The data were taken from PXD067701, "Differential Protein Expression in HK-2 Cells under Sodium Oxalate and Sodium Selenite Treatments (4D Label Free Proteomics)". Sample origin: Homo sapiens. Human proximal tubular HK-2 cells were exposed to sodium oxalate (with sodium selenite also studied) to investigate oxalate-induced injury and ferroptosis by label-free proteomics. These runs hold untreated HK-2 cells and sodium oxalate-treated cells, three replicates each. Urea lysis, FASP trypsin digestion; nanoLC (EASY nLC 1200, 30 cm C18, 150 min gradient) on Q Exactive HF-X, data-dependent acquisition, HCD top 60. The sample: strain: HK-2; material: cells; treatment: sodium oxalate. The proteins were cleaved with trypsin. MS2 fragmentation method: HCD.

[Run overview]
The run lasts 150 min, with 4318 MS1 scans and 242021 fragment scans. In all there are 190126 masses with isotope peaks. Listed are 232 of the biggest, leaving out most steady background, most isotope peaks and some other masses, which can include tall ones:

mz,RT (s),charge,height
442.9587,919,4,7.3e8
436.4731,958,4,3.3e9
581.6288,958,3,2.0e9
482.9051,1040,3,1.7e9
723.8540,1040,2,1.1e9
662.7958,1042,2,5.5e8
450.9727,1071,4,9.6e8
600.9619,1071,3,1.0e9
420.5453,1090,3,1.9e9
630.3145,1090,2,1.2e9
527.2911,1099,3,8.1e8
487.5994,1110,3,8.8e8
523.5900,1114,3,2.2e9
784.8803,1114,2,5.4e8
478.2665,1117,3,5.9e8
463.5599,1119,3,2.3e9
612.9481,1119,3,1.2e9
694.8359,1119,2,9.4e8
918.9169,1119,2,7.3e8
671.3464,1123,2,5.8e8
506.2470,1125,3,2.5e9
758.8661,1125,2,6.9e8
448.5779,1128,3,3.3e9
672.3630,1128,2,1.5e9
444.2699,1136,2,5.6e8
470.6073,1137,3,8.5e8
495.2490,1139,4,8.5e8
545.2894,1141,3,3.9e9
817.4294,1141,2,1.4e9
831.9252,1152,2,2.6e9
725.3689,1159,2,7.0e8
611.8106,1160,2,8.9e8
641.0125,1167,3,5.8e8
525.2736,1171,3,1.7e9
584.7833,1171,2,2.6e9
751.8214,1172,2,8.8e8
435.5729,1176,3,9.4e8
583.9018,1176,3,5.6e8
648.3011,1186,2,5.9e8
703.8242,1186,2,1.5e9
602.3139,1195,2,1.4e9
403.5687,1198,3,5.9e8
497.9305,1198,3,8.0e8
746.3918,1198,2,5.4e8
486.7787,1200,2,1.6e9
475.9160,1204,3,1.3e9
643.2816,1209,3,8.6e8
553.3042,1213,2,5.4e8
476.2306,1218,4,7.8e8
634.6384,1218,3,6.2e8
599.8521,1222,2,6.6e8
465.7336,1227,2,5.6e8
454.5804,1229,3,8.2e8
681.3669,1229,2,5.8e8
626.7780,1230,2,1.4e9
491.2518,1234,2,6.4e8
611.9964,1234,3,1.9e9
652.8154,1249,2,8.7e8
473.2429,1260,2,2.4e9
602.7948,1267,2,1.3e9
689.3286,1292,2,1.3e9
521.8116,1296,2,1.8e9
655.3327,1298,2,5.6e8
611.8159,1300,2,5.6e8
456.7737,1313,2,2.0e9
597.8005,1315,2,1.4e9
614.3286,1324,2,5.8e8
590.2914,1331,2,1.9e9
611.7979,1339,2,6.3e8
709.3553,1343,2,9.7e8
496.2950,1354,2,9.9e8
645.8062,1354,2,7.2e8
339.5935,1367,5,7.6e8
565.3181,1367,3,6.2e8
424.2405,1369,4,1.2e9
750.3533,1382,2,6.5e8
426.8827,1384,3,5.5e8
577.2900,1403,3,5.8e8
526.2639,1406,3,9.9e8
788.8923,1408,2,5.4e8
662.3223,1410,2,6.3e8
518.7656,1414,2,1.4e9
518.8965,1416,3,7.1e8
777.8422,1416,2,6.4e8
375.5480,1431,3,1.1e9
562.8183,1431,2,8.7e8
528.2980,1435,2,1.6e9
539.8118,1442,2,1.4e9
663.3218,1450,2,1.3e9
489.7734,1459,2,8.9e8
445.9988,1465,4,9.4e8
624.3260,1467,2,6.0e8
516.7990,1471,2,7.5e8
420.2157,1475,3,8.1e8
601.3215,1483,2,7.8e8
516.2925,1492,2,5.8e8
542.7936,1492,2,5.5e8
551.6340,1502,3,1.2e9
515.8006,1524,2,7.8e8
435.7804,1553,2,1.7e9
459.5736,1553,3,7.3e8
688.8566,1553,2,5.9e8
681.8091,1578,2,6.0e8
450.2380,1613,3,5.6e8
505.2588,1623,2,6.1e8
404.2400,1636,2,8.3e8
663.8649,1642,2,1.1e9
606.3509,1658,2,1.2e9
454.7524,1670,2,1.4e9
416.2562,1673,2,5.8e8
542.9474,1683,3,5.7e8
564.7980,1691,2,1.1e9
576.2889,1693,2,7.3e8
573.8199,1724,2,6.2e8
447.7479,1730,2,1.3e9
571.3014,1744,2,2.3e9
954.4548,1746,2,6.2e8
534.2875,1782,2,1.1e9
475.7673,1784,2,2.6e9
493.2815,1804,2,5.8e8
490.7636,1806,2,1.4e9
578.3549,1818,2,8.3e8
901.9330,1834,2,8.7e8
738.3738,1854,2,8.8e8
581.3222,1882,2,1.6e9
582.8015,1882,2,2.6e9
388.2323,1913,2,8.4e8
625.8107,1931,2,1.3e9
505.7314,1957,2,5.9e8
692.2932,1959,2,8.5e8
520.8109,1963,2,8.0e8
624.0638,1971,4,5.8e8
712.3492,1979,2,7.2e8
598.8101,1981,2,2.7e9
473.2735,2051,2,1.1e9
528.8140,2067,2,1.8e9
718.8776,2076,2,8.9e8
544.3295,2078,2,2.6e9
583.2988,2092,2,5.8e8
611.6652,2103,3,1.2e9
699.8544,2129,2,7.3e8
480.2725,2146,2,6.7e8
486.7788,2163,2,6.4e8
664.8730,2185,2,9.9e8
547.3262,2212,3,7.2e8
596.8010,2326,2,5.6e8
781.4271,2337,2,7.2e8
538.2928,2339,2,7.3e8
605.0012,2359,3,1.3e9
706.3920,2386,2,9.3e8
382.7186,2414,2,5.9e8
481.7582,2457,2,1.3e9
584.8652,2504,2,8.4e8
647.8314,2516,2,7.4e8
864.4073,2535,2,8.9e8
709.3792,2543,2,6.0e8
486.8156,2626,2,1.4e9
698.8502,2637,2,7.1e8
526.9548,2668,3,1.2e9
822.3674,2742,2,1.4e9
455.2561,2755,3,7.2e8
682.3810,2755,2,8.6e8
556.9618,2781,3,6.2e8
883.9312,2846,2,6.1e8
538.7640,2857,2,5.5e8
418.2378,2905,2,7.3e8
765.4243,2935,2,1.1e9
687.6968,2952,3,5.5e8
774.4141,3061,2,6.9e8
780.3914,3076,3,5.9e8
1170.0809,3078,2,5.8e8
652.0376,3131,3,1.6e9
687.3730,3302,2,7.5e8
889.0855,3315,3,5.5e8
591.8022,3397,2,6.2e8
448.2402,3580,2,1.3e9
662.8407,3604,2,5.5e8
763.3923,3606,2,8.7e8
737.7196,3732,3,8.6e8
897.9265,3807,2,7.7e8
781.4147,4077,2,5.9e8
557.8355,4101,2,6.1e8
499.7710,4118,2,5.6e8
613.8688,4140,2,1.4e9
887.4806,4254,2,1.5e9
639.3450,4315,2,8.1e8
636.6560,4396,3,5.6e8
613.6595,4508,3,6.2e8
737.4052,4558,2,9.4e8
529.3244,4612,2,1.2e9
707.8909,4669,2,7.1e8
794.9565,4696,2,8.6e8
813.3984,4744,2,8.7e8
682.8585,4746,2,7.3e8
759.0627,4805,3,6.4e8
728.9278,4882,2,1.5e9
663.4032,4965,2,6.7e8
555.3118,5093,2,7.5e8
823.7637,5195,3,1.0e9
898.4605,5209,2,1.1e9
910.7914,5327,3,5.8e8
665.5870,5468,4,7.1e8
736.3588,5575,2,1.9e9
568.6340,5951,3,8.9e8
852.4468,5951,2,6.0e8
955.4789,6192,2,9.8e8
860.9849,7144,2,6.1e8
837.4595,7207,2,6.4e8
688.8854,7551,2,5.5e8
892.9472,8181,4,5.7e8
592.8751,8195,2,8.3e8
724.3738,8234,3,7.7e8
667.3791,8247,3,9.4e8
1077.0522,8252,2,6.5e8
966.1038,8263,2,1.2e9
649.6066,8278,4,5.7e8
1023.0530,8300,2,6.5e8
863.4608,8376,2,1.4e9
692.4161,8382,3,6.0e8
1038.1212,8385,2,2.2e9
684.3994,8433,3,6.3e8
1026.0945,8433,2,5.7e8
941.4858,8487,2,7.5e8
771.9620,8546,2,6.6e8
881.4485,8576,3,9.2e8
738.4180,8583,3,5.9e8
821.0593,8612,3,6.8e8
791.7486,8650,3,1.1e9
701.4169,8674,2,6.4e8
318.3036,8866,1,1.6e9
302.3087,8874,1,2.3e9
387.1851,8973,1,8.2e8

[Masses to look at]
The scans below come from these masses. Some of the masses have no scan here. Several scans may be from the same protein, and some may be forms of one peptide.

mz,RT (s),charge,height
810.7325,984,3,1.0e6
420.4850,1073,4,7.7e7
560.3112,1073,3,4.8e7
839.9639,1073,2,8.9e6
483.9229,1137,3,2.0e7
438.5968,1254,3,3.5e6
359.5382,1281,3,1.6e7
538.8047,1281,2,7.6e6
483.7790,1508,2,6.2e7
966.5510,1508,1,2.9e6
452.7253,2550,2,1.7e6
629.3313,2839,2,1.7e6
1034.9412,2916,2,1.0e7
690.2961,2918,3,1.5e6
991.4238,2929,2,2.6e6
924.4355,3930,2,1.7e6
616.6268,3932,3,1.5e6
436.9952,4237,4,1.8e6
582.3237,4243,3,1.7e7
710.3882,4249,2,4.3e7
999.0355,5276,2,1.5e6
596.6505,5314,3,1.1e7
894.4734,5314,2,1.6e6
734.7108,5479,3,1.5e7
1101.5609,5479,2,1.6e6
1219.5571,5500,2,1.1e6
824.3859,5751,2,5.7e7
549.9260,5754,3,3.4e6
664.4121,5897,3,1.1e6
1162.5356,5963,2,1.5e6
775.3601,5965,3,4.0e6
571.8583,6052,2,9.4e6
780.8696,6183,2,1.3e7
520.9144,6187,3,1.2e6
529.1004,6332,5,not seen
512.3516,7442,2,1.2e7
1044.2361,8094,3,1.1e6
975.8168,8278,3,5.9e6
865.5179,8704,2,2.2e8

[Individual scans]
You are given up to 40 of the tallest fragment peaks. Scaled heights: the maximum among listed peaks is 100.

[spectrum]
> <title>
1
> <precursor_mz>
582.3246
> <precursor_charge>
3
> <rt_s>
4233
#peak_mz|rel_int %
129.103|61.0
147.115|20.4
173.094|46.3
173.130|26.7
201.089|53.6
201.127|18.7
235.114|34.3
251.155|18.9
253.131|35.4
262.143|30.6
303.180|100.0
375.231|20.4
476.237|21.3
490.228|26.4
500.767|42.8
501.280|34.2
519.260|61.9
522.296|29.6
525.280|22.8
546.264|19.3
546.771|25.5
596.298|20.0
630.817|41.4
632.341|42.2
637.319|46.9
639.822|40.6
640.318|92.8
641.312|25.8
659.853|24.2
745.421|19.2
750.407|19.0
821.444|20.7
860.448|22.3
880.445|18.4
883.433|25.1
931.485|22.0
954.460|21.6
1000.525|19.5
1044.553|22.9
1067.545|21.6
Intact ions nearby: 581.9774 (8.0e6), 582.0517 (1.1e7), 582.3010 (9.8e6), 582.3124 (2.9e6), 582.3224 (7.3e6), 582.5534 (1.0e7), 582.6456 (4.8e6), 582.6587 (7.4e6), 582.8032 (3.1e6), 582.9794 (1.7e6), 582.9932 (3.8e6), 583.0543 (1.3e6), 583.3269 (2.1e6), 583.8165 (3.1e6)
Sequences that fit:
  AEIIHHLADLLTDQR (prob. 0.99)
From: Delta-1-pyrroline-5-carboxylate synthase (ALDH18A1, P54886)
Matched peaks: 173.09 = a2, 201.09 = b2, 303.18 = y2, 500.77 = b9^2+, 519.26 = y4, 632.34 = y5, 659.85 = y11^2+, 745.42 = y6, 860.45 = y7, 931.49 = y8, 1000.53 = b9, 1044.55 = y9
Likely co-fragmented peptide: FVHSENQHLVSPEALDFLDK, charge 4, m/z 582.05; its peaks: 147.12 = y1, 262.14 = y2, 522.30 = y4, 637.32 = y5, 750.41 = y6, 821.44 = y7

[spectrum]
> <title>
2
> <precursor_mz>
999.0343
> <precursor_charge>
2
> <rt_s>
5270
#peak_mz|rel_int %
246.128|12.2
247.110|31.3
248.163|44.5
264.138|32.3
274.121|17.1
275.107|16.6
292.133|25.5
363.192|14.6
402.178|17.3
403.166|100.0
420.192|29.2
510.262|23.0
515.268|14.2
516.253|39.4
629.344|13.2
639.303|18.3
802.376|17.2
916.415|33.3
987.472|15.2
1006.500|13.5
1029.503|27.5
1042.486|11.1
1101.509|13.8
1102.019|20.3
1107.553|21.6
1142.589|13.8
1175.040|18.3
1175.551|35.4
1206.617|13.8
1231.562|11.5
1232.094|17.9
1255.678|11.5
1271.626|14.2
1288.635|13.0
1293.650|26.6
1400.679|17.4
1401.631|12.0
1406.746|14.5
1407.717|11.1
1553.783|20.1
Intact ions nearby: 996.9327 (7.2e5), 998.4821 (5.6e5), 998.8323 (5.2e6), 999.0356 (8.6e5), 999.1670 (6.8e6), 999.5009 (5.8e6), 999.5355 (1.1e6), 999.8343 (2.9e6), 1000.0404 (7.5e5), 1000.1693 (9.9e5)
Sequences that fit:
  VGTSVFLSVTGEQYGSPIR (prob. 0.90)
From: Stromal cell-derived factor 2-like protein 1 (SDF2L1, Q9HCN8)
Matched peaks: 1006.50 = y9, 1107.55 = y10, 1206.62 = y11, 1288.64 = b13-17, 1293.65 = y12, 1406.75 = y13, 1553.78 = y14

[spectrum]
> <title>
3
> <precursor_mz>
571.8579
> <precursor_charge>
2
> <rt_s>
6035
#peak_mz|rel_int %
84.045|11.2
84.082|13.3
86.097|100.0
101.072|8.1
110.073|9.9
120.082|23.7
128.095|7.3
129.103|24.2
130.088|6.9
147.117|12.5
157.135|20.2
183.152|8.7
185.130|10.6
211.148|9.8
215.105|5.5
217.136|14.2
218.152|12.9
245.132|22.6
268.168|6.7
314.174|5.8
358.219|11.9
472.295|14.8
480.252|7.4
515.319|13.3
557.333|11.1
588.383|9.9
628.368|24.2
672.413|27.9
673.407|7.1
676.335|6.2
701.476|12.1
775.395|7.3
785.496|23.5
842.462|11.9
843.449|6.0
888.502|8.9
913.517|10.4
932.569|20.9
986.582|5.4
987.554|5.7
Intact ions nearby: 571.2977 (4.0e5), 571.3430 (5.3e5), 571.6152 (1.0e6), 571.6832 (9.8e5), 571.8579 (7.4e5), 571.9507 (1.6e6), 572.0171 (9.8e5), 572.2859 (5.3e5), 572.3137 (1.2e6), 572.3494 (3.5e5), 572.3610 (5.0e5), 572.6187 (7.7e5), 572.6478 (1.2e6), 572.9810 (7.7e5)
Sequences that fit:
  IPFITVPLSR (prob. 0.80)
  other (prob. 0.20)
From: Delta-1-pyrroline-5-carboxylate synthase (ALDH18A1, P54886), if the peptide is right
Matched peaks: 86.10 = imm. L/I, 120.08 = imm. F, 183.15 = a2, 211.15 = b2, 245.13 = y2-17, 358.22 = b3, 472.30 = y4, 515.32 = y9^2+, 672.41 = y6, 785.50 = y7, 932.57 = y8

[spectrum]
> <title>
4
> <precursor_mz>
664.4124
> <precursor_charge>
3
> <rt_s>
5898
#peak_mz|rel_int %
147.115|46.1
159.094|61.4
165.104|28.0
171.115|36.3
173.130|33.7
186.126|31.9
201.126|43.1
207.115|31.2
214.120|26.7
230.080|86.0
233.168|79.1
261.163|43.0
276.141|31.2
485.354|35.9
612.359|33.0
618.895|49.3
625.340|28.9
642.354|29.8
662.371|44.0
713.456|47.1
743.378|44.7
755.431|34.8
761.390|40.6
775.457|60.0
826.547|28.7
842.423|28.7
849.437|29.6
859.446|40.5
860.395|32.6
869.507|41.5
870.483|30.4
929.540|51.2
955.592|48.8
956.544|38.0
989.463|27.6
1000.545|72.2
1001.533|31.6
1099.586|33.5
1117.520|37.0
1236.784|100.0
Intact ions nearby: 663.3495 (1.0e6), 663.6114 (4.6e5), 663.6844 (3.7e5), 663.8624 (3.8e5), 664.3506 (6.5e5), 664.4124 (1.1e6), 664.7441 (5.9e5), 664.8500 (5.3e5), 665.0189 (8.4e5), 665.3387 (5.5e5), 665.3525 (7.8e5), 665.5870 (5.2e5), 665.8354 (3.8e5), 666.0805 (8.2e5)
Sequences that fit:
  VASK[Carbamyl]NVIPALELVEPIKK (prob. 0.30)
  [Carbamyl]-VASKNVIPALELVEPIKK (prob. 0.05)
  other (prob. 0.65)
From: Prosaposin (PSAP, P07602), if the peptide is right
Matched peaks for the first candidate: 147.12 = y1, 171.12 = b2, 485.35 = y4, 618.90 = y11^2+, 625.34 = b6-17, 642.35 = b6, 713.46 = y6, 755.43 = b7, 826.55 = y7, 955.59 = y8, 1236.78 = y11

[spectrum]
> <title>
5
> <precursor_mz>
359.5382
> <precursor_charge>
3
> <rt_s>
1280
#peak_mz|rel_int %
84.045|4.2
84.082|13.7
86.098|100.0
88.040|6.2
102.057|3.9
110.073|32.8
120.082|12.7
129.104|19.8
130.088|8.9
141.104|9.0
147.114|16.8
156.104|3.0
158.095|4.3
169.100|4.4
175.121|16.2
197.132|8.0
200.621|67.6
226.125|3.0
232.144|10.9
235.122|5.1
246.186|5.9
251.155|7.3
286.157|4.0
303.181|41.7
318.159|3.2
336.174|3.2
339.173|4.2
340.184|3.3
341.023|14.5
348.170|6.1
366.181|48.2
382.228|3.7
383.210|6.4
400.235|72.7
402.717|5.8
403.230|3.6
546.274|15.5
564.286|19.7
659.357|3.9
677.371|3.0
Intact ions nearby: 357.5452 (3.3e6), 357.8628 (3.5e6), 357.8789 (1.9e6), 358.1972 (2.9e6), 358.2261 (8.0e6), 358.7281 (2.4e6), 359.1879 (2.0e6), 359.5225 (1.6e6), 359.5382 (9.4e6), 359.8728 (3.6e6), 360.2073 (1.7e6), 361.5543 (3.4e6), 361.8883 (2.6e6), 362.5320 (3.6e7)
Sequences that fit:
  DLHPTLPAGR (prob. 0.99)
From: Cell cycle control protein 50A (TMEM30A, Q9NV96)
Matched peaks: 86.10 = imm. L/I, 88.04 = a1, 110.07 = imm. H, 141.10 = internal PA-28, 158.10 = y1-17, 169.10 = internal PA, 175.12 = y1, 200.62 = y4^2+, 232.14 = y2, 235.12 = internal HP, 251.16 = internal LH, 286.16 = y3-17, 303.18 = y3, 348.17 = b3-18, 366.18 = b3, 383.21 = y4-17, 400.24 = y4, 546.27 = b5-18, 564.29 = b5, 659.36 = b6-18, 677.37 = b6

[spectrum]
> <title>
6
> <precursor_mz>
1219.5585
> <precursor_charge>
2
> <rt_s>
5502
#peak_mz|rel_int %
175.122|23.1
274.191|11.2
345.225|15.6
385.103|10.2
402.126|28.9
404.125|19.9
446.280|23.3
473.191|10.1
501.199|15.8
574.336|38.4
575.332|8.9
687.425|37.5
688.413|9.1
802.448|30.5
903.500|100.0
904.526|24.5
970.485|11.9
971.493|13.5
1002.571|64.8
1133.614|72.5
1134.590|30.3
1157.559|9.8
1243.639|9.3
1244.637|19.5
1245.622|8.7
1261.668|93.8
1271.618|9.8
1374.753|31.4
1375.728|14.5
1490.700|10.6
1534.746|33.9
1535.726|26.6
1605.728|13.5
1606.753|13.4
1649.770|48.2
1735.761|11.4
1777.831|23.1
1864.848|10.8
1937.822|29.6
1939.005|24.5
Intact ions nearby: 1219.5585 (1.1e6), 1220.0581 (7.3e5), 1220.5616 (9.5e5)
Sequences that fit:
  DNGDVC[Carbamidomethyl]QDC[Carbamidomethyl]IQMVTDIQTAVR (prob. 0.99)
From: Prosaposin (PSAP, P07602)
Matched peaks: 175.12 = y1, 274.19 = y2, 345.23 = y3, 385.10 = b4-17, 402.13 = b4, 404.13 = internal C[Carbamidomethyl]QD, 446.28 = y4, 501.20 = b5, 574.34 = y5, 687.43 = y6, 802.45 = y7, 903.50 = y8, 1002.57 = y9, 1133.61 = y10, 1243.64 = y11-18, 1244.64 = y11-17, 1261.67 = y11, 1374.75 = y12, 1534.75 = y13, 1649.77 = y14, 1777.83 = y15

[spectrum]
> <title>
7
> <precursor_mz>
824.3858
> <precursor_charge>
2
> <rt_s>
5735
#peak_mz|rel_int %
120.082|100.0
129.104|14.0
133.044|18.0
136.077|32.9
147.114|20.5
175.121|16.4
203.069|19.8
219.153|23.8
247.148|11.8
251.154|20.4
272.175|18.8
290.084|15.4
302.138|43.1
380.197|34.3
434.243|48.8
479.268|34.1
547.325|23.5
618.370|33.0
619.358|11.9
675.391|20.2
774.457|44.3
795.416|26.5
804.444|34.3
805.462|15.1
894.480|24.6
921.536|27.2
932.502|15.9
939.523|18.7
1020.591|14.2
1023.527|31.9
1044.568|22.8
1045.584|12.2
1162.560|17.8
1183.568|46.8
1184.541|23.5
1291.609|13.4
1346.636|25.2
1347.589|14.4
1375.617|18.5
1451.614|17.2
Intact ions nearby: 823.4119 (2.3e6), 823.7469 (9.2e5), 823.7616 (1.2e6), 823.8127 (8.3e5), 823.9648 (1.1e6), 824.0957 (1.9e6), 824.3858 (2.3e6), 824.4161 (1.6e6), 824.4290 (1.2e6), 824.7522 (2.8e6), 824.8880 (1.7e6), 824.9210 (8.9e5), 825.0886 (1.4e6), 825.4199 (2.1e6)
Sequences that fit:
  SDVYC[Carbamidomethyl]EVC[Carbamidomethyl]EFLVK (prob. 0.99)
From: Prosaposin (PSAP, P07602)
Matched peaks: 120.08 = imm. F, 129.10 = y1-18, 133.04 = imm. C(cam), 136.08 = imm. Y, 147.11 = y1, 203.07 = b2, 302.14 = b3, 795.42 = y6, 894.48 = y7, 1023.53 = y8, 1183.57 = y9, 1346.64 = y10

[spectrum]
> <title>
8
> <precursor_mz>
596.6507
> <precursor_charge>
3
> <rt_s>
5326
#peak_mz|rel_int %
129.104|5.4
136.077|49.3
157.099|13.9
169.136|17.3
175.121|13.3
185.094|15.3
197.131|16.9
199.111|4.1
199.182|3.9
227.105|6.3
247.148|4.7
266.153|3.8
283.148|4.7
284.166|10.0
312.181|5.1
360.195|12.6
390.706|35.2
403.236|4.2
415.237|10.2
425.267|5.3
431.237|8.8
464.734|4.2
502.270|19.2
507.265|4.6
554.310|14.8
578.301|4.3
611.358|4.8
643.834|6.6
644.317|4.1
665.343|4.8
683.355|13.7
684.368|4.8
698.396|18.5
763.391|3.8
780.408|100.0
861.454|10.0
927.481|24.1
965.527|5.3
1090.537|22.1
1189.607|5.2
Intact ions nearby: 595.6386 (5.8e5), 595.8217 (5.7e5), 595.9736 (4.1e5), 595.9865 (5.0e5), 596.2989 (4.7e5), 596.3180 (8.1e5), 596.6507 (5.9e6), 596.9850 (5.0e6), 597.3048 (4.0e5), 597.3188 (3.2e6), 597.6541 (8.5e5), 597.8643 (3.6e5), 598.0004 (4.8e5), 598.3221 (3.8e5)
Sequences that fit:
  SPVFAPVYFPEELHR (prob. 0.99)
From: Heme oxygenase 1 (HMOX1, P09601)
Matched peaks: 136.08 = imm. Y, 157.10 = a2, 169.14 = internal PV-28, 175.12 = y1, 185.09 = b2, 197.13 = internal PV, 199.11 = internal PE-28, 227.11 = internal PE, 247.15 = internal VF, 266.15 = b3-18, 284.17 = b3, 312.18 = y2, 360.20 = internal PVY, 390.71 = y6^2+, 403.24 = a4, 415.24 = internal PVFA, 425.27 = y3, 431.24 = b4, 502.27 = b5, 507.27 = internal PVYF, 554.31 = y4, 611.36 = internal PVFAPV, 643.83 = y10^2+, 665.34 = y5-18, 683.36 = y5, 698.40 = b7, 763.39 = y6-17, 780.41 = y6, 861.45 = b8, 927.48 = y7, 1090.54 = y8, 1189.61 = y9

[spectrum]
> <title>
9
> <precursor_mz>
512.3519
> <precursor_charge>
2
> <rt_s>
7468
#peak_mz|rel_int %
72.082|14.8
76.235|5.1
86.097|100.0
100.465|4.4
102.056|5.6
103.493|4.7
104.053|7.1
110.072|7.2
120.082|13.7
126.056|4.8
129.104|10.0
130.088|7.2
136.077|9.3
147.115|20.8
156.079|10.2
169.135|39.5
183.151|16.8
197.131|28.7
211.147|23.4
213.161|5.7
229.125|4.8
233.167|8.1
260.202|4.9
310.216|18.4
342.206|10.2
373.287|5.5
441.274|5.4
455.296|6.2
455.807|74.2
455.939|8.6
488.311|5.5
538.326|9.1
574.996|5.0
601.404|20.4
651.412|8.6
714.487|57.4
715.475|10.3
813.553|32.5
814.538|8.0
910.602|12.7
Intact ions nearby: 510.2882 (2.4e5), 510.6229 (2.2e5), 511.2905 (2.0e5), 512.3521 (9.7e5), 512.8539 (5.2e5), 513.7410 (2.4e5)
Sequences that fit:
  LPVILDIIK (prob. 0.99)
From: Prosaposin (PSAP, P07602)
Matched peaks: 72.08 = imm. V, 86.10 = imm. L/I, 129.10 = y1-18, 130.09 = y1-17, 147.12 = y1, 169.14 = internal PV-28, 183.15 = a2, 197.13 = internal PV, 211.15 = b2, 213.16 = internal VI, 260.20 = y2, 310.22 = b3, 342.21 = internal ILD, 373.29 = y3, 441.27 = internal VILD, 455.81 = y8^2+, 488.31 = y4, 538.33 = internal PVILD, 601.40 = y5, 651.41 = b6, 714.49 = y6, 813.55 = y7, 910.60 = y8

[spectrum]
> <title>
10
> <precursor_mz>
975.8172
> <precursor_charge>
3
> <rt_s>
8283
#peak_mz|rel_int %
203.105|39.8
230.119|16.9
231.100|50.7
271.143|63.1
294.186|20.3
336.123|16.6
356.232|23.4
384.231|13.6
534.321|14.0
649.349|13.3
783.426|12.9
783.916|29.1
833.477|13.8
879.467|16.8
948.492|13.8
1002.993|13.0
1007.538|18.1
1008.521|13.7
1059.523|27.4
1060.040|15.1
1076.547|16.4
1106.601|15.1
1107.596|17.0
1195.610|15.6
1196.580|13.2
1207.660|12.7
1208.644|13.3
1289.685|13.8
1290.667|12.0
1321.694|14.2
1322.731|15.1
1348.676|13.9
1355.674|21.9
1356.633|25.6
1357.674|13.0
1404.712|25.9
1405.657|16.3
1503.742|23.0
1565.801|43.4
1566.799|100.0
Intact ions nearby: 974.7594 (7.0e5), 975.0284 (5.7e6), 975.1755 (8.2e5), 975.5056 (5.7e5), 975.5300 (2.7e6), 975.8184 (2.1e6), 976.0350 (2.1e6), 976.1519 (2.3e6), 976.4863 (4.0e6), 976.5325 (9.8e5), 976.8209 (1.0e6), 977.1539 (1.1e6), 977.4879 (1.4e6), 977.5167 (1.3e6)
Sequences that fit:
  TEYGDLELC[Carbamidomethyl]IEVVDNVQDAIDHIHK (prob. 0.90)
From: Delta-1-pyrroline-5-carboxylate synthase (ALDH18A1, P54886)
Matched peaks: 203.11 = a2, 231.10 = b2, 336.12 = internal YGD, 534.32 = y4, 649.35 = y5, 833.48 = y7, 948.49 = y8, 1002.99 = y17^2+, 1059.52 = y18^2+, 1076.55 = y9, 1289.69 = y11, 1404.71 = y12, 1503.74 = y13

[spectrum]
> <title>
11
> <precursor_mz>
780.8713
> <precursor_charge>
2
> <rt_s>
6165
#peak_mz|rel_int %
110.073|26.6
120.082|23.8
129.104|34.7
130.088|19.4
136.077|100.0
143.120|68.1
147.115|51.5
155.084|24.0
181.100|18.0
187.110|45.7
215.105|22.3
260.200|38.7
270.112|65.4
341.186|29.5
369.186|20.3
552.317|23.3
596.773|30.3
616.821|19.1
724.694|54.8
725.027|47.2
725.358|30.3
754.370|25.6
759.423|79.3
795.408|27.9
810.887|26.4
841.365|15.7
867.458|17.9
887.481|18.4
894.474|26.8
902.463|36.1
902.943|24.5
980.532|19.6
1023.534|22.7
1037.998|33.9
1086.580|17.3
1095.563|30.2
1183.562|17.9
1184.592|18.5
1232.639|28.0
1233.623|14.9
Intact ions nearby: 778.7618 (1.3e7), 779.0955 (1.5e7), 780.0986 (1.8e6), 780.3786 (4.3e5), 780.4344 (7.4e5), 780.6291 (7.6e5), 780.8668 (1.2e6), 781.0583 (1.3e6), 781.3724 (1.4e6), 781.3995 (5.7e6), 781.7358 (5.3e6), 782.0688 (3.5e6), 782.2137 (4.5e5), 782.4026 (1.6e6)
Compared with scan 7, the neutral mass is about 87.03 Da lighter. The peaks in common include that scan's y1, y6, y7, y8 and y9. Shifted by that mass: that scan's b3 to 215.11 (b2 here).
Sequences that fit:
  DVYC[Carbamidomethyl]EVC[Carbamidomethyl]EFLVK (prob. 0.98)
From: Prosaposin (PSAP, P07602)
Matched peaks: 120.08 = imm. F, 129.10 = y1-18, 130.09 = y1-17, 136.08 = imm. Y, 147.12 = y1, 187.11 = a2, 215.11 = b2, 795.41 = y6, 894.47 = y7, 1023.53 = y8, 1183.56 = y9

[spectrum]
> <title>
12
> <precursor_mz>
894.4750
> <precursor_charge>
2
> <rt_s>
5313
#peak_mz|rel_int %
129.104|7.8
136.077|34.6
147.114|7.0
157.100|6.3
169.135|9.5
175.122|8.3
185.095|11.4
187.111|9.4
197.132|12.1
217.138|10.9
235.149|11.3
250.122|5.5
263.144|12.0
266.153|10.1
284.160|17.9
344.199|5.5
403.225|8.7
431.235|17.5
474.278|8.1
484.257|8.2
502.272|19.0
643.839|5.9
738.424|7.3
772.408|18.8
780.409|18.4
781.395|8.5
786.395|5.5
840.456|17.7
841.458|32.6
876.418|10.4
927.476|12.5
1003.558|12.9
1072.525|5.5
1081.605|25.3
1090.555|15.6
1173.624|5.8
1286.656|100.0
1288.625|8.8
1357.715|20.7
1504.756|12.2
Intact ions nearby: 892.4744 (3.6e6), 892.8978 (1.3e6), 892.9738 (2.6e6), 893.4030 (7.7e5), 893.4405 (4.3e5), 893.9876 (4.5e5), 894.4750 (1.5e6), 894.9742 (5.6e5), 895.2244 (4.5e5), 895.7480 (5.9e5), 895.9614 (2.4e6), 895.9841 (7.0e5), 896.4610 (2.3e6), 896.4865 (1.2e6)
The same neutral mass as scan 8, at another charge and at about the same time. Recurring here: scan 8's b3, b4, b5, y1, y6, y7, y8 and y10^2+.
Sequences that fit:
  SPVFAPVYFPEELHR (prob. 0.99)
From: Heme oxygenase 1 (HMOX1, P09601)
Matched peaks: 136.08 = imm. Y, 157.10 = a2, 169.14 = internal PV-28, 175.12 = y1, 185.10 = b2, 197.13 = internal PV, 235.15 = internal VY-28, 263.14 = internal VY, 266.15 = b3-18, 284.16 = b3, 344.20 = internal PVF, 431.24 = b4, 474.28 = a5, 484.26 = b5-18, 502.27 = b5, 643.84 = y10^2+, 780.41 = y6, 927.48 = y7, 1072.53 = y8-18, 1090.56 = y8, 1286.66 = y10, 1357.72 = y11, 1504.76 = y12

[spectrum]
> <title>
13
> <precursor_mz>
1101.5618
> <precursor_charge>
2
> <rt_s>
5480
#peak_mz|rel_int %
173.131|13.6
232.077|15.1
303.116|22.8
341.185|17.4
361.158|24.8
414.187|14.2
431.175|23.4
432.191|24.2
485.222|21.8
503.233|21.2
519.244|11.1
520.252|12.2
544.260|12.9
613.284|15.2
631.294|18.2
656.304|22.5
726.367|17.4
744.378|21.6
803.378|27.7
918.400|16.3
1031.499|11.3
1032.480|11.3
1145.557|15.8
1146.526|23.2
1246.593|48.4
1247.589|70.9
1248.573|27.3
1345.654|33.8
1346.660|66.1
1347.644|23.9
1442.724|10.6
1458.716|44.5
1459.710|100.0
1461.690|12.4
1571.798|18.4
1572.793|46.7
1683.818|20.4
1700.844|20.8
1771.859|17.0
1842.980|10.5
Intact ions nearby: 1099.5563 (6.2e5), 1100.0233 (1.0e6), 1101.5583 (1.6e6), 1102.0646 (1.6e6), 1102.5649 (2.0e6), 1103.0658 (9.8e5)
Sequences that fit:
  SIC[Carbamidomethyl]AAQILVTNLDFHDEQK (prob. 0.99)
From: Delta-1-pyrroline-5-carboxylate synthase (ALDH18A1, P54886)
Matched peaks: 173.13 = a2, 232.08 = internal C[Carbamidomethyl]A, 303.12 = internal C[Carbamidomethyl]AA, 361.16 = b3, 414.19 = b4-18, 431.18 = internal C[Carbamidomethyl]AAQ, 432.19 = b4, 485.22 = b5-18, 503.23 = b5, 519.24 = y4, 613.28 = b6-18, 631.29 = b6, 656.30 = y5, 726.37 = b7-18, 744.38 = b7, 803.38 = y6, 918.40 = y7, 1031.50 = y8, 1246.59 = y10, 1247.59 = y10 isotope, 1345.65 = y11, 1458.72 = y12, 1571.80 = y13

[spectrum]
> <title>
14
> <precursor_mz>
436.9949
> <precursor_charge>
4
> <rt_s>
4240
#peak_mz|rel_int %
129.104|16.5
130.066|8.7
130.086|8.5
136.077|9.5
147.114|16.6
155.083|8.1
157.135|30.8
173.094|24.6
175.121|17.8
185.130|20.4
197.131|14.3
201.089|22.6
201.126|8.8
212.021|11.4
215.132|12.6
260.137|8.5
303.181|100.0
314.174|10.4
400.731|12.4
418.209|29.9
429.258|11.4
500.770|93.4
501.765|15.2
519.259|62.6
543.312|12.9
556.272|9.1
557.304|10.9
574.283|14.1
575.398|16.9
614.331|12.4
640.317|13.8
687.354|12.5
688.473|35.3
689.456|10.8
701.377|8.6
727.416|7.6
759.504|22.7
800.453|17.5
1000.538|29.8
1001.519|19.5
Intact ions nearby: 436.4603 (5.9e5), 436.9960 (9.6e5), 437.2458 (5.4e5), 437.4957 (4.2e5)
The same neutral mass as scan 1, in a different charge state and at about the same time. Shared peaks include scan 1's b2, b9, b9^2+, y2 and y4.
Sequences that fit:
  AEIIHHLADLLTDQR (prob. 0.99)
From: Delta-1-pyrroline-5-carboxylate synthase (ALDH18A1, P54886)
Matched peaks: 157.14 = internal LA-28, 173.09 = a2, 175.12 = y1, 185.13 = internal LA, 201.09 = b2, 303.18 = y2, 314.17 = b3, 418.21 = y3, 500.77 = b9^2+, 519.26 = y4, 614.33 = y5-18, 701.38 = b6, 727.42 = y6-18, 1000.54 = b9

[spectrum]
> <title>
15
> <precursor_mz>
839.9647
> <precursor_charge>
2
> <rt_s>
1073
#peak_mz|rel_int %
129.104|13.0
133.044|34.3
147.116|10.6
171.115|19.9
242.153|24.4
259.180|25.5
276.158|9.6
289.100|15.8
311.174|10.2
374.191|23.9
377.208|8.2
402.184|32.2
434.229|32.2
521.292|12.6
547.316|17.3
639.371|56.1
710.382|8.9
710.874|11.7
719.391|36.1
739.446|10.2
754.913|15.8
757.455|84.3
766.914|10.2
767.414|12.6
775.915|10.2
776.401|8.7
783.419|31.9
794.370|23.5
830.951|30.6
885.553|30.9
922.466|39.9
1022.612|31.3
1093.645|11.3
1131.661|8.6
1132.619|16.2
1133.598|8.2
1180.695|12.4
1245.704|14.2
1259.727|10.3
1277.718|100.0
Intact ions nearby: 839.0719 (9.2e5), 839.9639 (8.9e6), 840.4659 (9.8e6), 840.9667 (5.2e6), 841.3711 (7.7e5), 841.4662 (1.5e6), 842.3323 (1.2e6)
Sequences that fit:
  IGAC[Carbamidomethyl]PSAHKPLLGTEK (prob. 0.99)
From: Prosaposin (PSAP, P07602)
Matched peaks: 129.10 = y1-18, 133.04 = imm. C(cam), 147.12 = y1, 171.12 = b2, 242.15 = b3, 276.16 = y2, 289.10 = internal GAC[Carbamidomethyl], 374.19 = a4, 377.21 = y3, 402.18 = b4, 434.23 = y4, 521.29 = internal PSAHK, 547.32 = y5, 639.37 = y12^2+, 710.38 = y13-18^2+, 710.87 = y13-17^2+, 719.39 = y13^2+, 739.45 = y7-18, 754.91 = y14^2+, 757.46 = y7, 766.91 = b15^2+, 767.41 = b15^2+ isotope, 783.42 = y15^2+, 794.37 = b8, 830.95 = precursor-18^2+, 885.55 = y8, 922.47 = b9, 1022.61 = y9, 1093.65 = y10, 1132.62 = b11, 1180.70 = y11, 1245.70 = b12, 1259.73 = y12-18

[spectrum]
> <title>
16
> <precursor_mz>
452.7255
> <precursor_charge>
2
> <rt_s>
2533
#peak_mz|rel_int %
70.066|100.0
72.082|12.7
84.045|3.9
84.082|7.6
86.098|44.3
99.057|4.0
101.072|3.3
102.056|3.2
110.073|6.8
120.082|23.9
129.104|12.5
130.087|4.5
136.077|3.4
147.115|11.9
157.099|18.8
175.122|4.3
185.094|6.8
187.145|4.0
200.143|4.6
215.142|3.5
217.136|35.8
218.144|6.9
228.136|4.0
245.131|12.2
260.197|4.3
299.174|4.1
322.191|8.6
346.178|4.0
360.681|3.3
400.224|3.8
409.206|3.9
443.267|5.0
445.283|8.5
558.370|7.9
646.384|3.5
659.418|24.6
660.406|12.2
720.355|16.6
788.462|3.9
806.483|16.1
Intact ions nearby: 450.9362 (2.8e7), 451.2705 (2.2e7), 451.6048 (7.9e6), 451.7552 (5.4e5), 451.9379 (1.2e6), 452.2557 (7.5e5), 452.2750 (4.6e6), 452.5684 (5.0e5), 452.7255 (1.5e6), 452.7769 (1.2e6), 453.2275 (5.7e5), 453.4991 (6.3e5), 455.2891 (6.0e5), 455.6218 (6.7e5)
Sequences that fit:
  SPPWDFR (prob. 0.35)
  other (prob. 0.65)
From: Cell division cycle protein 16 homolog (CDC16, Q13042), if the peptide is right
Matched peaks: 70.07 = imm. P, 120.08 = imm. F, 157.10 = a2, 175.12 = y1, 185.09 = b2, 322.19 = y2, 360.68 = y5^2+, 409.21 = y6^2+, 720.36 = y5

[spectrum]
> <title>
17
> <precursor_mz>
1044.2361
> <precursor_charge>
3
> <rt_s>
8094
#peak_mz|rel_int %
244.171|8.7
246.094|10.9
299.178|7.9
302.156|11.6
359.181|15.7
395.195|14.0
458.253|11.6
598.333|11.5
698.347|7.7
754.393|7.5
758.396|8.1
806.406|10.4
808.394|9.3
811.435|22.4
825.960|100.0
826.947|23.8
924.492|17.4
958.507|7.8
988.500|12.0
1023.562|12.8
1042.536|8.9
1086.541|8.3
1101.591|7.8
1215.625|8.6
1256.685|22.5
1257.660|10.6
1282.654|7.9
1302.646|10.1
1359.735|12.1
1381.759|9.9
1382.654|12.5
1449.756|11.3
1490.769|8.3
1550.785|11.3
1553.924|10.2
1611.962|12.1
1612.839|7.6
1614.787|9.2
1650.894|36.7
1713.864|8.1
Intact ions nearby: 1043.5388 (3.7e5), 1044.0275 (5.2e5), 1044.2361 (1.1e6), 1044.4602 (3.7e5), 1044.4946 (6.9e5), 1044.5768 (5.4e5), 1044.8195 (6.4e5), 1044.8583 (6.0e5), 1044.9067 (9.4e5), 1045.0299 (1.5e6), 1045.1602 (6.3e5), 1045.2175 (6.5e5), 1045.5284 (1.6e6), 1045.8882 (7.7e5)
Sequences that fit:
  MNIVPIVNTNDAVVPPAEPNSDLQGVISVK (prob. 0.60)
  other (prob. 0.40)
From: a variant or close relative of Delta-1-pyrroline-5-carboxylate synthase (ALDH18A1, P54886), if the peptide is right
Matched peaks: 246.09 = b2, 359.18 = b3, 458.25 = b4, 825.96 = y16^2+, 1256.69 = y12, 1282.65 = b12, 1381.76 = b13, 1650.89 = y16

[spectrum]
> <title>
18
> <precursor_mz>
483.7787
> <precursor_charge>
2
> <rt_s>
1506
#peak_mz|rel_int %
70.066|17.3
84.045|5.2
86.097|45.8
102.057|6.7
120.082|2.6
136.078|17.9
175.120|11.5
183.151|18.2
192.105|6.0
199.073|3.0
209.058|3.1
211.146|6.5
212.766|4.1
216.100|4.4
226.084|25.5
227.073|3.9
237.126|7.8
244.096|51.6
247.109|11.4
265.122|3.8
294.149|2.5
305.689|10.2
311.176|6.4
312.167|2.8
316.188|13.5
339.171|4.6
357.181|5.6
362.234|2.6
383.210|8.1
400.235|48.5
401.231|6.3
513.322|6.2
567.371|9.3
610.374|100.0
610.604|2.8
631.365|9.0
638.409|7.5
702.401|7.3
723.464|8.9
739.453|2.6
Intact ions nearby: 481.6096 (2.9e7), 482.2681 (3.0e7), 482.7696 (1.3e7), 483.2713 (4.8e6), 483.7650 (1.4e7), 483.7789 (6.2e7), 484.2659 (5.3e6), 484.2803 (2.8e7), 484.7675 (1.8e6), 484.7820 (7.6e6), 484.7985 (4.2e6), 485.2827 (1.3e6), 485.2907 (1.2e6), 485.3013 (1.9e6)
Sequences that fit:
  ENLPIPQR (prob. 0.99)
From: Delta-1-pyrroline-5-carboxylate synthase (ALDH18A1, P54886)
Matched peaks: 70.07 = imm. P, 84.05 = imm. E-18, 86.10 = imm. L/I, 102.06 = a1, 175.12 = y1, 183.15 = internal LP-28, 211.15 = internal LP, 216.10 = a2, 226.08 = b2-18, 227.07 = b2-17, 244.10 = b2, 305.69 = y5^2+, 339.17 = b3-18, 357.18 = b3, 362.23 = y6^2+, 383.21 = y3-17, 400.24 = y3, 513.32 = y4, 610.37 = y5, 723.46 = y6

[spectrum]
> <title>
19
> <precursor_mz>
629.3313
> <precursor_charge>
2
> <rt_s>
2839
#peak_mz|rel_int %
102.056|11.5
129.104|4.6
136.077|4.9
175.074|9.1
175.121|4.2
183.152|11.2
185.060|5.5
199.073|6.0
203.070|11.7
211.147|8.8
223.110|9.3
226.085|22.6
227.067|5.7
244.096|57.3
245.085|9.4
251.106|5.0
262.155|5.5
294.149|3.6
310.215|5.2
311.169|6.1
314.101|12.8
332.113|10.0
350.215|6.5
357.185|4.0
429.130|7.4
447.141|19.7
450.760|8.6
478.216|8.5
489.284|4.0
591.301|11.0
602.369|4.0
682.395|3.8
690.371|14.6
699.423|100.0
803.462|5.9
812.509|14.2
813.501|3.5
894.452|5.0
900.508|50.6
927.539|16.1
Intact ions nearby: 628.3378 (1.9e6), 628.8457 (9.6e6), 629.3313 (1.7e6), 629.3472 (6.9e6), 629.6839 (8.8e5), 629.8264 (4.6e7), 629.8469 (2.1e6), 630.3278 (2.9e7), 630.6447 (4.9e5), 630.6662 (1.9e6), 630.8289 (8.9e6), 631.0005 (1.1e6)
Sequences that fit:
  SYLTFSPSEVK (prob. 0.35)
  other (prob. 0.65)
From: Delta-1-pyrroline-5-carboxylate synthase (ALDH18A1, P54886), if the peptide is right
Matched peaks: 102.06 = imm. E, 129.10 = y1-18, 136.08 = imm. Y, 223.11 = a2, 251.11 = b2, 894.45 = y8

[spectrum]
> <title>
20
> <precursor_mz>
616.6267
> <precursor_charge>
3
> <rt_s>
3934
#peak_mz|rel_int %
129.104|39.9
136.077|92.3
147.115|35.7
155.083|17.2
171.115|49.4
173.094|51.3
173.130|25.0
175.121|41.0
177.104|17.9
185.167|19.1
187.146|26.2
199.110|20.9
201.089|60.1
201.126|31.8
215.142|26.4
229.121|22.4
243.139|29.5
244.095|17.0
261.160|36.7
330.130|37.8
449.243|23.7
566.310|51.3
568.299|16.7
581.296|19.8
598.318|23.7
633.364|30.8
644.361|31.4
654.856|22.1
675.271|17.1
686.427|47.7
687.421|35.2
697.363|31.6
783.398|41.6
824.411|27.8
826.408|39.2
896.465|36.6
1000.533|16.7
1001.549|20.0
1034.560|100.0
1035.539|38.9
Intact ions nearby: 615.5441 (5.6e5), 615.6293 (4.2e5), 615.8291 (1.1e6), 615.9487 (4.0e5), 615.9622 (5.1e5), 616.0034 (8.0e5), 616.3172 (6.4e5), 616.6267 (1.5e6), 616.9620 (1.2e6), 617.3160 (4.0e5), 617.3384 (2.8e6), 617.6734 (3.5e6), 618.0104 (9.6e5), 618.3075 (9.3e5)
Sequences that fit:
  MEEGEVYAIETFGSTGK (prob. 0.90)
From: Methionine aminopeptidase 2 (METAP2, P50579)
Matched peaks: 129.10 = y1-18, 136.08 = imm. Y, 147.12 = y1, 449.24 = y5, 675.27 = b6, 697.36 = y7, 826.41 = y8

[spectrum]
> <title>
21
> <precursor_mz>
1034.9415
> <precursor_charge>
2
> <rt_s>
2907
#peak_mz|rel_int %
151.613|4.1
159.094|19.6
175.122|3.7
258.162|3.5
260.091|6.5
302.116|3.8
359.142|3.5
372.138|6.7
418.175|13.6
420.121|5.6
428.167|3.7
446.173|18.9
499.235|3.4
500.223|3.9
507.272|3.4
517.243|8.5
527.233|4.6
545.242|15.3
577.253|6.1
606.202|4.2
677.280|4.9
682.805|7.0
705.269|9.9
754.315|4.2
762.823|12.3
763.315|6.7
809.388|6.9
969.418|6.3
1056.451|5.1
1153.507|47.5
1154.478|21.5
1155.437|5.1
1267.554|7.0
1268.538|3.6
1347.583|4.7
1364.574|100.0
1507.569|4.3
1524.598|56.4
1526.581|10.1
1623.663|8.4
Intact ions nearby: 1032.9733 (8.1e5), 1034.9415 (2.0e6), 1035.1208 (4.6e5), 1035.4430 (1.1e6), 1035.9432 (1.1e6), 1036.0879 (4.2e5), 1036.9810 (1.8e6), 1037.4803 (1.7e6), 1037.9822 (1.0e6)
Sequences that fit:
  SGDWVC[Carbamidomethyl]PNPSC[Carbamidomethyl]GNMNFAR (prob. 0.99)
From: TATA-binding protein-associated factor 2N (TAF15, Q92804)
Matched peaks: 159.09 = imm. W, 175.12 = y1, 260.09 = b3, 302.12 = internal DW, 359.14 = internal GDW, 372.14 = internal C[Carbamidomethyl]PN, 418.18 = a4, 428.17 = b4-18, 446.17 = b4, 507.27 = y4, 527.23 = b5-18, 545.24 = b5, 577.25 = y10^2+, 677.28 = a6, 682.81 = y12^2+, 705.27 = b6, 754.32 = y13-17^2+, 762.82 = y13^2+, 809.39 = y7, 969.42 = y8, 1056.45 = y9, 1153.51 = y10, 1267.55 = y11, 1347.58 = y12-17

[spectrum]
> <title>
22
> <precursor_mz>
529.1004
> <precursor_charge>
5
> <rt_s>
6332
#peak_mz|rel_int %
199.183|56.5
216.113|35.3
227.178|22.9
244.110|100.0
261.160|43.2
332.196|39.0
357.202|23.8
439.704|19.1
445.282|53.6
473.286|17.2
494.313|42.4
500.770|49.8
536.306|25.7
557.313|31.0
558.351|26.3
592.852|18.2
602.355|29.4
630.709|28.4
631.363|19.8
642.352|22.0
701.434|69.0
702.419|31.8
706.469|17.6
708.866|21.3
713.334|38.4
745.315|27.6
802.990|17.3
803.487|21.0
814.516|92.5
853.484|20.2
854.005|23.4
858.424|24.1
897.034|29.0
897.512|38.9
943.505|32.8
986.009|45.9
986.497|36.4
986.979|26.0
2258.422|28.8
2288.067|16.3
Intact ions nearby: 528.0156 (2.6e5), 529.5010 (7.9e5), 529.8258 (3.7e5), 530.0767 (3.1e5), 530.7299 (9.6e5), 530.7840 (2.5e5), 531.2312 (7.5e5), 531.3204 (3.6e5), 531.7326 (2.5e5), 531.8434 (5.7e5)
Sequences that fit:
  AEIIHHLADLLTDQRDEILLANK (prob. 0.90)
From: Delta-1-pyrroline-5-carboxylate synthase (ALDH18A1, P54886)
Matched peaks: 261.16 = y2, 332.20 = y3, 445.28 = y4, 500.77 = b9^2+, 557.31 = b10^2+, 897.51 = y8-18, 986.01 = b17^2+

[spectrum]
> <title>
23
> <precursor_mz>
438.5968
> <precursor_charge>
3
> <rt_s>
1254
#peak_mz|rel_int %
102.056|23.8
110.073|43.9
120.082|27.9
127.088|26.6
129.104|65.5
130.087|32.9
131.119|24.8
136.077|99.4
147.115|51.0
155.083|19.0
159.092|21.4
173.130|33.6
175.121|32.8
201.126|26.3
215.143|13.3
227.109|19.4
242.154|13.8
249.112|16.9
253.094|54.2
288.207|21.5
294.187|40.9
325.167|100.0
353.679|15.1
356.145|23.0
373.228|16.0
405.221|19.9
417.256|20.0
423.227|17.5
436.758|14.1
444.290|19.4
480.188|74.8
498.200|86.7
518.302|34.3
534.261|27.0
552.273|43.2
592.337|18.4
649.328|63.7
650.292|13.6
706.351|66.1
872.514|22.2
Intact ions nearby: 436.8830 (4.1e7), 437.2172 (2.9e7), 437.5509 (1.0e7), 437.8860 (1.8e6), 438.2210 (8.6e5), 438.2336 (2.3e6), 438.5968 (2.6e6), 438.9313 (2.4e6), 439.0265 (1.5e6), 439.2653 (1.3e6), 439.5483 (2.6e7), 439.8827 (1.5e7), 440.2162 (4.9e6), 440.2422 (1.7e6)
Sequences that fit:
  LQTVWNKPTVK (prob. 0.75)
  other (prob. 0.25)
From: Prosaposin (PSAP, P07602), if the peptide is right
Matched peaks: 129.10 = y1-18, 130.09 = y1-17, 147.12 = y1, 159.09 = imm. W, 242.15 = b2, 436.76 = y7^2+, 444.29 = y4, 592.34 = y10-17^2+, 872.51 = y7

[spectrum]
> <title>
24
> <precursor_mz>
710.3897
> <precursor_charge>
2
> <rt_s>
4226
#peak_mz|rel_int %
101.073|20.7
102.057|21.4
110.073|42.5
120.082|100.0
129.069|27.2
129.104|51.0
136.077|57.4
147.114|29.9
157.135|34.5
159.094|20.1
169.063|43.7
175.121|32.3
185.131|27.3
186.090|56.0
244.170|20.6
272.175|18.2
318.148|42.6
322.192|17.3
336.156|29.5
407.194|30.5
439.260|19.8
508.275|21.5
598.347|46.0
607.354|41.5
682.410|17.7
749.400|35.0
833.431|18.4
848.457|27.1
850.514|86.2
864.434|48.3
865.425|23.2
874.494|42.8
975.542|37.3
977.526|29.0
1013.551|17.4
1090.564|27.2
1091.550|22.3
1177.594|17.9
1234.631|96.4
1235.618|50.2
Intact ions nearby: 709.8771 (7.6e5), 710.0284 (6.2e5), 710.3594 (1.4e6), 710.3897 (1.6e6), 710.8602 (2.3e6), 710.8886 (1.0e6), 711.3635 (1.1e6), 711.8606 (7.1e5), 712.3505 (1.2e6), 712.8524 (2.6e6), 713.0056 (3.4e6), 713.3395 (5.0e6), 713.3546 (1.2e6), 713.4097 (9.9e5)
Sequences that fit:
  STFAYPAPLEVPK (prob. 0.99)
From: 26S proteasome non-ATPase regulatory subunit 1 (PSMD1, Q99460)
Matched peaks: 102.06 = imm. E, 120.08 = imm. F, 129.10 = y1-18, 136.08 = imm. Y, 147.11 = y1, 244.17 = y2, 318.15 = b3-18, 336.16 = b3, 407.19 = b4, 508.28 = internal PAPLE, 682.41 = y6, 850.51 = y8, 1013.55 = y9

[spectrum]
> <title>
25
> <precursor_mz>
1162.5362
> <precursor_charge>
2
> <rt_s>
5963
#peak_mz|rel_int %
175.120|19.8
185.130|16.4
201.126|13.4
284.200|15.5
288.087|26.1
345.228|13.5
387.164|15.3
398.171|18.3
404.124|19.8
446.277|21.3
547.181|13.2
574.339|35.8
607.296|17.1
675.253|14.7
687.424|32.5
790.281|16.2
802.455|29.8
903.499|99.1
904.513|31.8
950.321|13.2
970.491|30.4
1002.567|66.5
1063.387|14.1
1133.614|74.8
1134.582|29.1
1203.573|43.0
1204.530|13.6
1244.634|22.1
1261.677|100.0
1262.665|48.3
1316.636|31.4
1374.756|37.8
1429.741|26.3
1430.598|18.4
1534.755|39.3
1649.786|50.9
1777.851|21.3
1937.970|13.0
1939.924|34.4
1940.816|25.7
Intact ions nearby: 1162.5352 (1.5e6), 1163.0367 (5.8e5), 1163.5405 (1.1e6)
Compared with scan 6, the neutral mass is about 114.04 Da lighter. Recurring here: scan 6's y5, y6, y7, y8, y9, y10, y11 and y12.
Sequences that fit:
  DNGDVCQDCIQMVTDIQTAVR (prob. 0.99)
From: Prosaposin (PSAP, P07602)
Matched peaks: 175.12 = y1, 201.13 = internal VT, 345.23 = y3, 446.28 = y4, 574.34 = y5, 687.42 = y6, 802.46 = y7, 903.50 = y8, 950.32 = b9, 1002.57 = y9, 1063.39 = b10, 1133.61 = y10, 1244.63 = y11-17, 1261.68 = y11, 1374.76 = y12

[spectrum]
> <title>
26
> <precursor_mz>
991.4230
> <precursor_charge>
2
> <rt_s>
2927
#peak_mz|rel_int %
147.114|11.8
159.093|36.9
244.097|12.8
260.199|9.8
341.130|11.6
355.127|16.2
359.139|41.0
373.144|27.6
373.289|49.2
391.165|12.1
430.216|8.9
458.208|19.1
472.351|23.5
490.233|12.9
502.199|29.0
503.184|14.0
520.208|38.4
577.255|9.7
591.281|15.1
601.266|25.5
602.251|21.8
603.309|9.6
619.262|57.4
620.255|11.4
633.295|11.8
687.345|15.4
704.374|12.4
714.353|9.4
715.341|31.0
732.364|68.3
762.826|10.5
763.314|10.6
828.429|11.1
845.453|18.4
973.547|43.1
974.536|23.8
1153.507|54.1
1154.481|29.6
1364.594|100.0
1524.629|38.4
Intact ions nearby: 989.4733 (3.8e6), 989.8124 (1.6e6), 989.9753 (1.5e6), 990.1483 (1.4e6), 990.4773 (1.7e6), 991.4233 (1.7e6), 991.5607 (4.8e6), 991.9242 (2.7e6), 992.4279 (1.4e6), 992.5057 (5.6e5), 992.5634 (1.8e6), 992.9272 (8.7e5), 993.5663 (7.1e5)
Relative to scan 21, this peptide measures about 87.04 Da lighter. The peaks in common include scan 21's y10, y10^2+ and y13^2+. Shifted by that mass: scan 21's b4 to 359.14 (b3 here), b5 to 458.21 (b4 here).
Sequences that fit:
  GDWVC[Carbamidomethyl]PNPSC[Carbamidomethyl]GNMNFAR (prob. 0.90)
From: TATA-binding protein-associated factor 2N (TAF15, Q92804)
Matched peaks: 159.09 = imm. W, 341.13 = b3-18, 359.14 = b3, 430.22 = a4, 458.21 = b4, 520.21 = y9-17^2+, 577.26 = y10^2+, 762.83 = y13^2+, 1153.51 = y10, 1364.59 = y12, 1524.63 = y13

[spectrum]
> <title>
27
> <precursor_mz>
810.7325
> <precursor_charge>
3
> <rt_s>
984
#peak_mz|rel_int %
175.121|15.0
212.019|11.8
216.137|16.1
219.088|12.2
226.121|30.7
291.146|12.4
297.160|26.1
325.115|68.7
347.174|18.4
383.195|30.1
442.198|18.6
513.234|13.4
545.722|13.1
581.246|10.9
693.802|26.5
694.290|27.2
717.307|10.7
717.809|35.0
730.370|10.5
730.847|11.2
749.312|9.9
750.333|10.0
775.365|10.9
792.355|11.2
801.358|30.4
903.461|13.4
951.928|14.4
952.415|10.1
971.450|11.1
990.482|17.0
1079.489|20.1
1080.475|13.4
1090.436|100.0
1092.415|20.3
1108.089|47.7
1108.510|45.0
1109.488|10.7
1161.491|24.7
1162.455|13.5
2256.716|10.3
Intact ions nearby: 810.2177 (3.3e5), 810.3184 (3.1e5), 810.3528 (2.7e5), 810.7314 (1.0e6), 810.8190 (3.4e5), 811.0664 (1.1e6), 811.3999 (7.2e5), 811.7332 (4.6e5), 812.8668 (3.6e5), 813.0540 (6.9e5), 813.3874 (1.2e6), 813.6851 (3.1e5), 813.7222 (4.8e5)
Sequences that fit:
  SKGPSAGEQEPDKESGASVDEVAR (prob. 0.90)
From: a variant or close relative of Methionine aminopeptidase 2 (METAP2, P50579)
Matched peaks: 175.12 = y1, 216.14 = b2, 730.37 = y14^2+, 903.46 = y9, 951.93 = y18^2+, 971.45 = b10, 990.48 = y10, 1079.49 = y21^2+

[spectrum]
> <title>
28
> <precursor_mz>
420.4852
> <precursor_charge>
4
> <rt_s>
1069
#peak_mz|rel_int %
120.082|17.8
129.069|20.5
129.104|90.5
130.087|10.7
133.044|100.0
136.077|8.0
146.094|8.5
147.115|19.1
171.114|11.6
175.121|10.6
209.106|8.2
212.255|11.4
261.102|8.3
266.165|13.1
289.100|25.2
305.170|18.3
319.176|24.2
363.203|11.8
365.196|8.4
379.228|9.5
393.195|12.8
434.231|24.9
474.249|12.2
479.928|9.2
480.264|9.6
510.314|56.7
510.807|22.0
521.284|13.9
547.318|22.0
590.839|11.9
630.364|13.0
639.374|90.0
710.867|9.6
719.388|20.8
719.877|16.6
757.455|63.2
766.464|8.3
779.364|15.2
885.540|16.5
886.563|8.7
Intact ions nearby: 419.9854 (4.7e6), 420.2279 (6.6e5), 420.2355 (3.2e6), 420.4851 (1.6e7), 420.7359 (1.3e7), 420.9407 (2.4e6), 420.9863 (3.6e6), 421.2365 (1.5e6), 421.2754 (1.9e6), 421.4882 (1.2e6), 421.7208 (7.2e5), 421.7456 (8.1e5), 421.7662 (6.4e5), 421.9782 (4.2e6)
The same neutral mass as scan 15, at another charge and at about the same time. The peaks in common include that scan's b2, y1, y4, y5, y7, y8, y12^2+ and y13^2+.
Sequences that fit:
  IGAC[Carbamidomethyl]PSAHKPLLGTEK (prob. 0.99)
From: Prosaposin (PSAP, P07602)
Matched peaks: 129.10 = y1-18, 130.09 = y1-17, 133.04 = imm. C(cam), 147.12 = y1, 171.11 = b2, 209.11 = y4-17^2+, 289.10 = internal GAC[Carbamidomethyl], 379.23 = y7^2+, 393.20 = internal PSAH, 434.23 = y4, 479.93 = y13^3+, 480.26 = y13^3+ isotope, 547.32 = y5, 590.84 = y11^2+, 630.36 = y12-18^2+, 639.37 = y12^2+, 710.87 = y13-17^2+, 719.39 = y13^2+, 757.46 = y7, 885.54 = y8

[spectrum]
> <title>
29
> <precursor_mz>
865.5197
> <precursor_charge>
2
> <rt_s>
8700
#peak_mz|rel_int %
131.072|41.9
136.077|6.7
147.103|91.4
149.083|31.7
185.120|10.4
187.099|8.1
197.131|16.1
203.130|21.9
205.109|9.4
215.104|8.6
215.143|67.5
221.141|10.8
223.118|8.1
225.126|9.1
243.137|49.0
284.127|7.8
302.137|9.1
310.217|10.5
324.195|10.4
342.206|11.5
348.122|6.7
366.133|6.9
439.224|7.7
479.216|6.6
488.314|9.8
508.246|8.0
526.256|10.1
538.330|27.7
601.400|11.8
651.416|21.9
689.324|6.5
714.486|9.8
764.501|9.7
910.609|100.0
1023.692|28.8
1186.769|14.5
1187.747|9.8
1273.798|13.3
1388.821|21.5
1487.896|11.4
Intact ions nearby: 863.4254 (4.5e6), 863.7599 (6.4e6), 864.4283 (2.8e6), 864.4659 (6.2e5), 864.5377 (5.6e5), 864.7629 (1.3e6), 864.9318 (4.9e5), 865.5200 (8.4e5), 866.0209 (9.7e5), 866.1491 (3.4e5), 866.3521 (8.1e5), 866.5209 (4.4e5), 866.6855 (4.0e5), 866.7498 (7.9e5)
Compared with scan 9, this peptide measures about 706.34 Da heavier. The peaks in common include that scan's y4, y5, y6 and y8.
Sequences that fit:
  EIVDSYLPVILDIIK (prob. 0.99)
From: Prosaposin (PSAP, P07602)
Matched peaks: 136.08 = imm. Y, 197.13 = internal PV, 215.10 = internal VD, 215.14 = a2, 225.13 = b2-18, 243.14 = b2, 284.13 = internal VDS-18, 302.14 = internal VDS, 310.22 = internal LPV, 324.20 = b3-18, 342.21 = b3, 348.12 = internal DSY-18, 366.13 = internal DSY, 439.22 = b4-18, 479.22 = internal DSYL, 488.31 = y4, 526.26 = b5-18, 538.33 = internal PVILD, 601.40 = y5, 651.42 = internal PVILDI, 689.32 = b6-18, 714.49 = y6, 910.61 = y8, 1023.69 = y9, 1186.77 = y10, 1273.80 = y11, 1388.82 = y12, 1487.90 = y13

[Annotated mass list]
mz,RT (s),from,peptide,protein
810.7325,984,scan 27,SKGPSAGEQEPDKESGASVDEVAR,a variant or close relative of METAP2
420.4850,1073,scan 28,IGAC[Carbamidomethyl]PSAHKPLLGTEK,PSAP
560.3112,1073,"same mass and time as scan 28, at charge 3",IGAC[Carbamidomethyl]PSAHKPLLGTEK,PSAP
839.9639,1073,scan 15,IGAC[Carbamidomethyl]PSAHKPLLGTEK,PSAP
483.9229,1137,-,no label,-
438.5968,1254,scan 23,LQTVWNKPTVK (uncertain),"PSAP, if the peptide is right"
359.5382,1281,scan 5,DLHPTLPAGR,TMEM30A
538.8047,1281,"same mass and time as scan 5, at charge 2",DLHPTLPAGR,TMEM30A
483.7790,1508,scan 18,ENLPIPQR,ALDH18A1
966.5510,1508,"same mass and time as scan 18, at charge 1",ENLPIPQR,ALDH18A1
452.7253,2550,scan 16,SPPWDFR (only a guess),"CDC16, if the peptide is right"
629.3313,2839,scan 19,SYLTFSPSEVK (only a guess),"ALDH18A1, if the peptide is right"
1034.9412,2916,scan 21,SGDWVC[Carbamidomethyl]PNPSC[Carbamidomethyl]GNMNFAR,TAF15
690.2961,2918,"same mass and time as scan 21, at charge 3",SGDWVC[Carbamidomethyl]PNPSC[Carbamidomethyl]GNMNFAR,TAF15
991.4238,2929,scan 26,GDWVC[Carbamidomethyl]PNPSC[Carbamidomethyl]GNMNFAR,TAF15
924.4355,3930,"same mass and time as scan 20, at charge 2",MEEGEVYAIETFGSTGK,METAP2
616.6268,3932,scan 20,MEEGEVYAIETFGSTGK,METAP2
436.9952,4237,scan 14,AEIIHHLADLLTDQR,ALDH18A1
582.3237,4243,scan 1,AEIIHHLADLLTDQR,ALDH18A1
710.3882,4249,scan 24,STFAYPAPLEVPK,PSMD1
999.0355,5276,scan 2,VGTSVFLSVTGEQYGSPIR,SDF2L1
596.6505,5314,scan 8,SPVFAPVYFPEELHR,HMOX1
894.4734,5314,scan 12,SPVFAPVYFPEELHR,HMOX1
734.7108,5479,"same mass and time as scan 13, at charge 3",SIC[Carbamidomethyl]AAQILVTNLDFHDEQK,ALDH18A1
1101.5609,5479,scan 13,SIC[Carbamidomethyl]AAQILVTNLDFHDEQK,ALDH18A1
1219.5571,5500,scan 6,DNGDVC[Carbamidomethyl]QDC[Carbamidomethyl]IQMVTDIQTAVR,PSAP
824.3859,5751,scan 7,SDVYC[Carbamidomethyl]EVC[Carbamidomethyl]EFLVK,PSAP
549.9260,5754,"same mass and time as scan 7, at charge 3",SDVYC[Carbamidomethyl]EVC[Carbamidomethyl]EFLVK,PSAP
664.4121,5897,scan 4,VASK[Carbamyl]NVIPALELVEPIKK (only a guess),"PSAP, if the peptide is right"
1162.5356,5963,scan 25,DNGDVCQDCIQMVTDIQTAVR,PSAP
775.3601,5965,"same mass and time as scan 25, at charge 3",DNGDVCQDCIQMVTDIQTAVR,PSAP
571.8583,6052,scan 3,IPFITVPLSR (uncertain),"ALDH18A1, if the peptide is right"
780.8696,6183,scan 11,DVYC[Carbamidomethyl]EVC[Carbamidomethyl]EFLVK,PSAP
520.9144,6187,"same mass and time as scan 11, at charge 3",DVYC[Carbamidomethyl]EVC[Carbamidomethyl]EFLVK,PSAP
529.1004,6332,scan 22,AEIIHHLADLLTDQRDEILLANK,ALDH18A1
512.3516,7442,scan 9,LPVILDIIK,PSAP
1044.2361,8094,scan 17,MNIVPIVNTNDAVVPPAEPNSDLQGVISVK (uncertain),"a variant or close relative of ALDH18A1, if the peptide is right"
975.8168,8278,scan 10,TEYGDLELC[Carbamidomethyl]IEVVDNVQDAIDHIHK,ALDH18A1
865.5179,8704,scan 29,EIVDSYLPVILDIIK,PSAP

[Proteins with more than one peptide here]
- Scans 1, 10, 13, 14, 18 and 22: 5 peptides of Delta-1-pyrroline-5-carboxylate synthase (ALDH18A1, P54886). These scans cover residues 181-199, 386-408, 666-690 and 785-792 of its 795 residues. Scans 3, 17 and 19 may belong here too.
- Scans 6, 7, 9, 11, 15, 25, 28 and 29: 6 peptides of Prosaposin (PSAP, P07602). These scans cover residues 108-122, 193-213, 311-323 and 479-494 of its 524 residues. Scans 4 and 23 may belong here too.
- Scans 20 and 27: 2 peptides of Methionine aminopeptidase 2 (METAP2, P50579) or of its close relatives.
- Scans 21 and 26: 2 peptides of TATA-binding protein-associated factor 2N (TAF15, Q92804). These scans cover residues 355-372 of its 592 residues.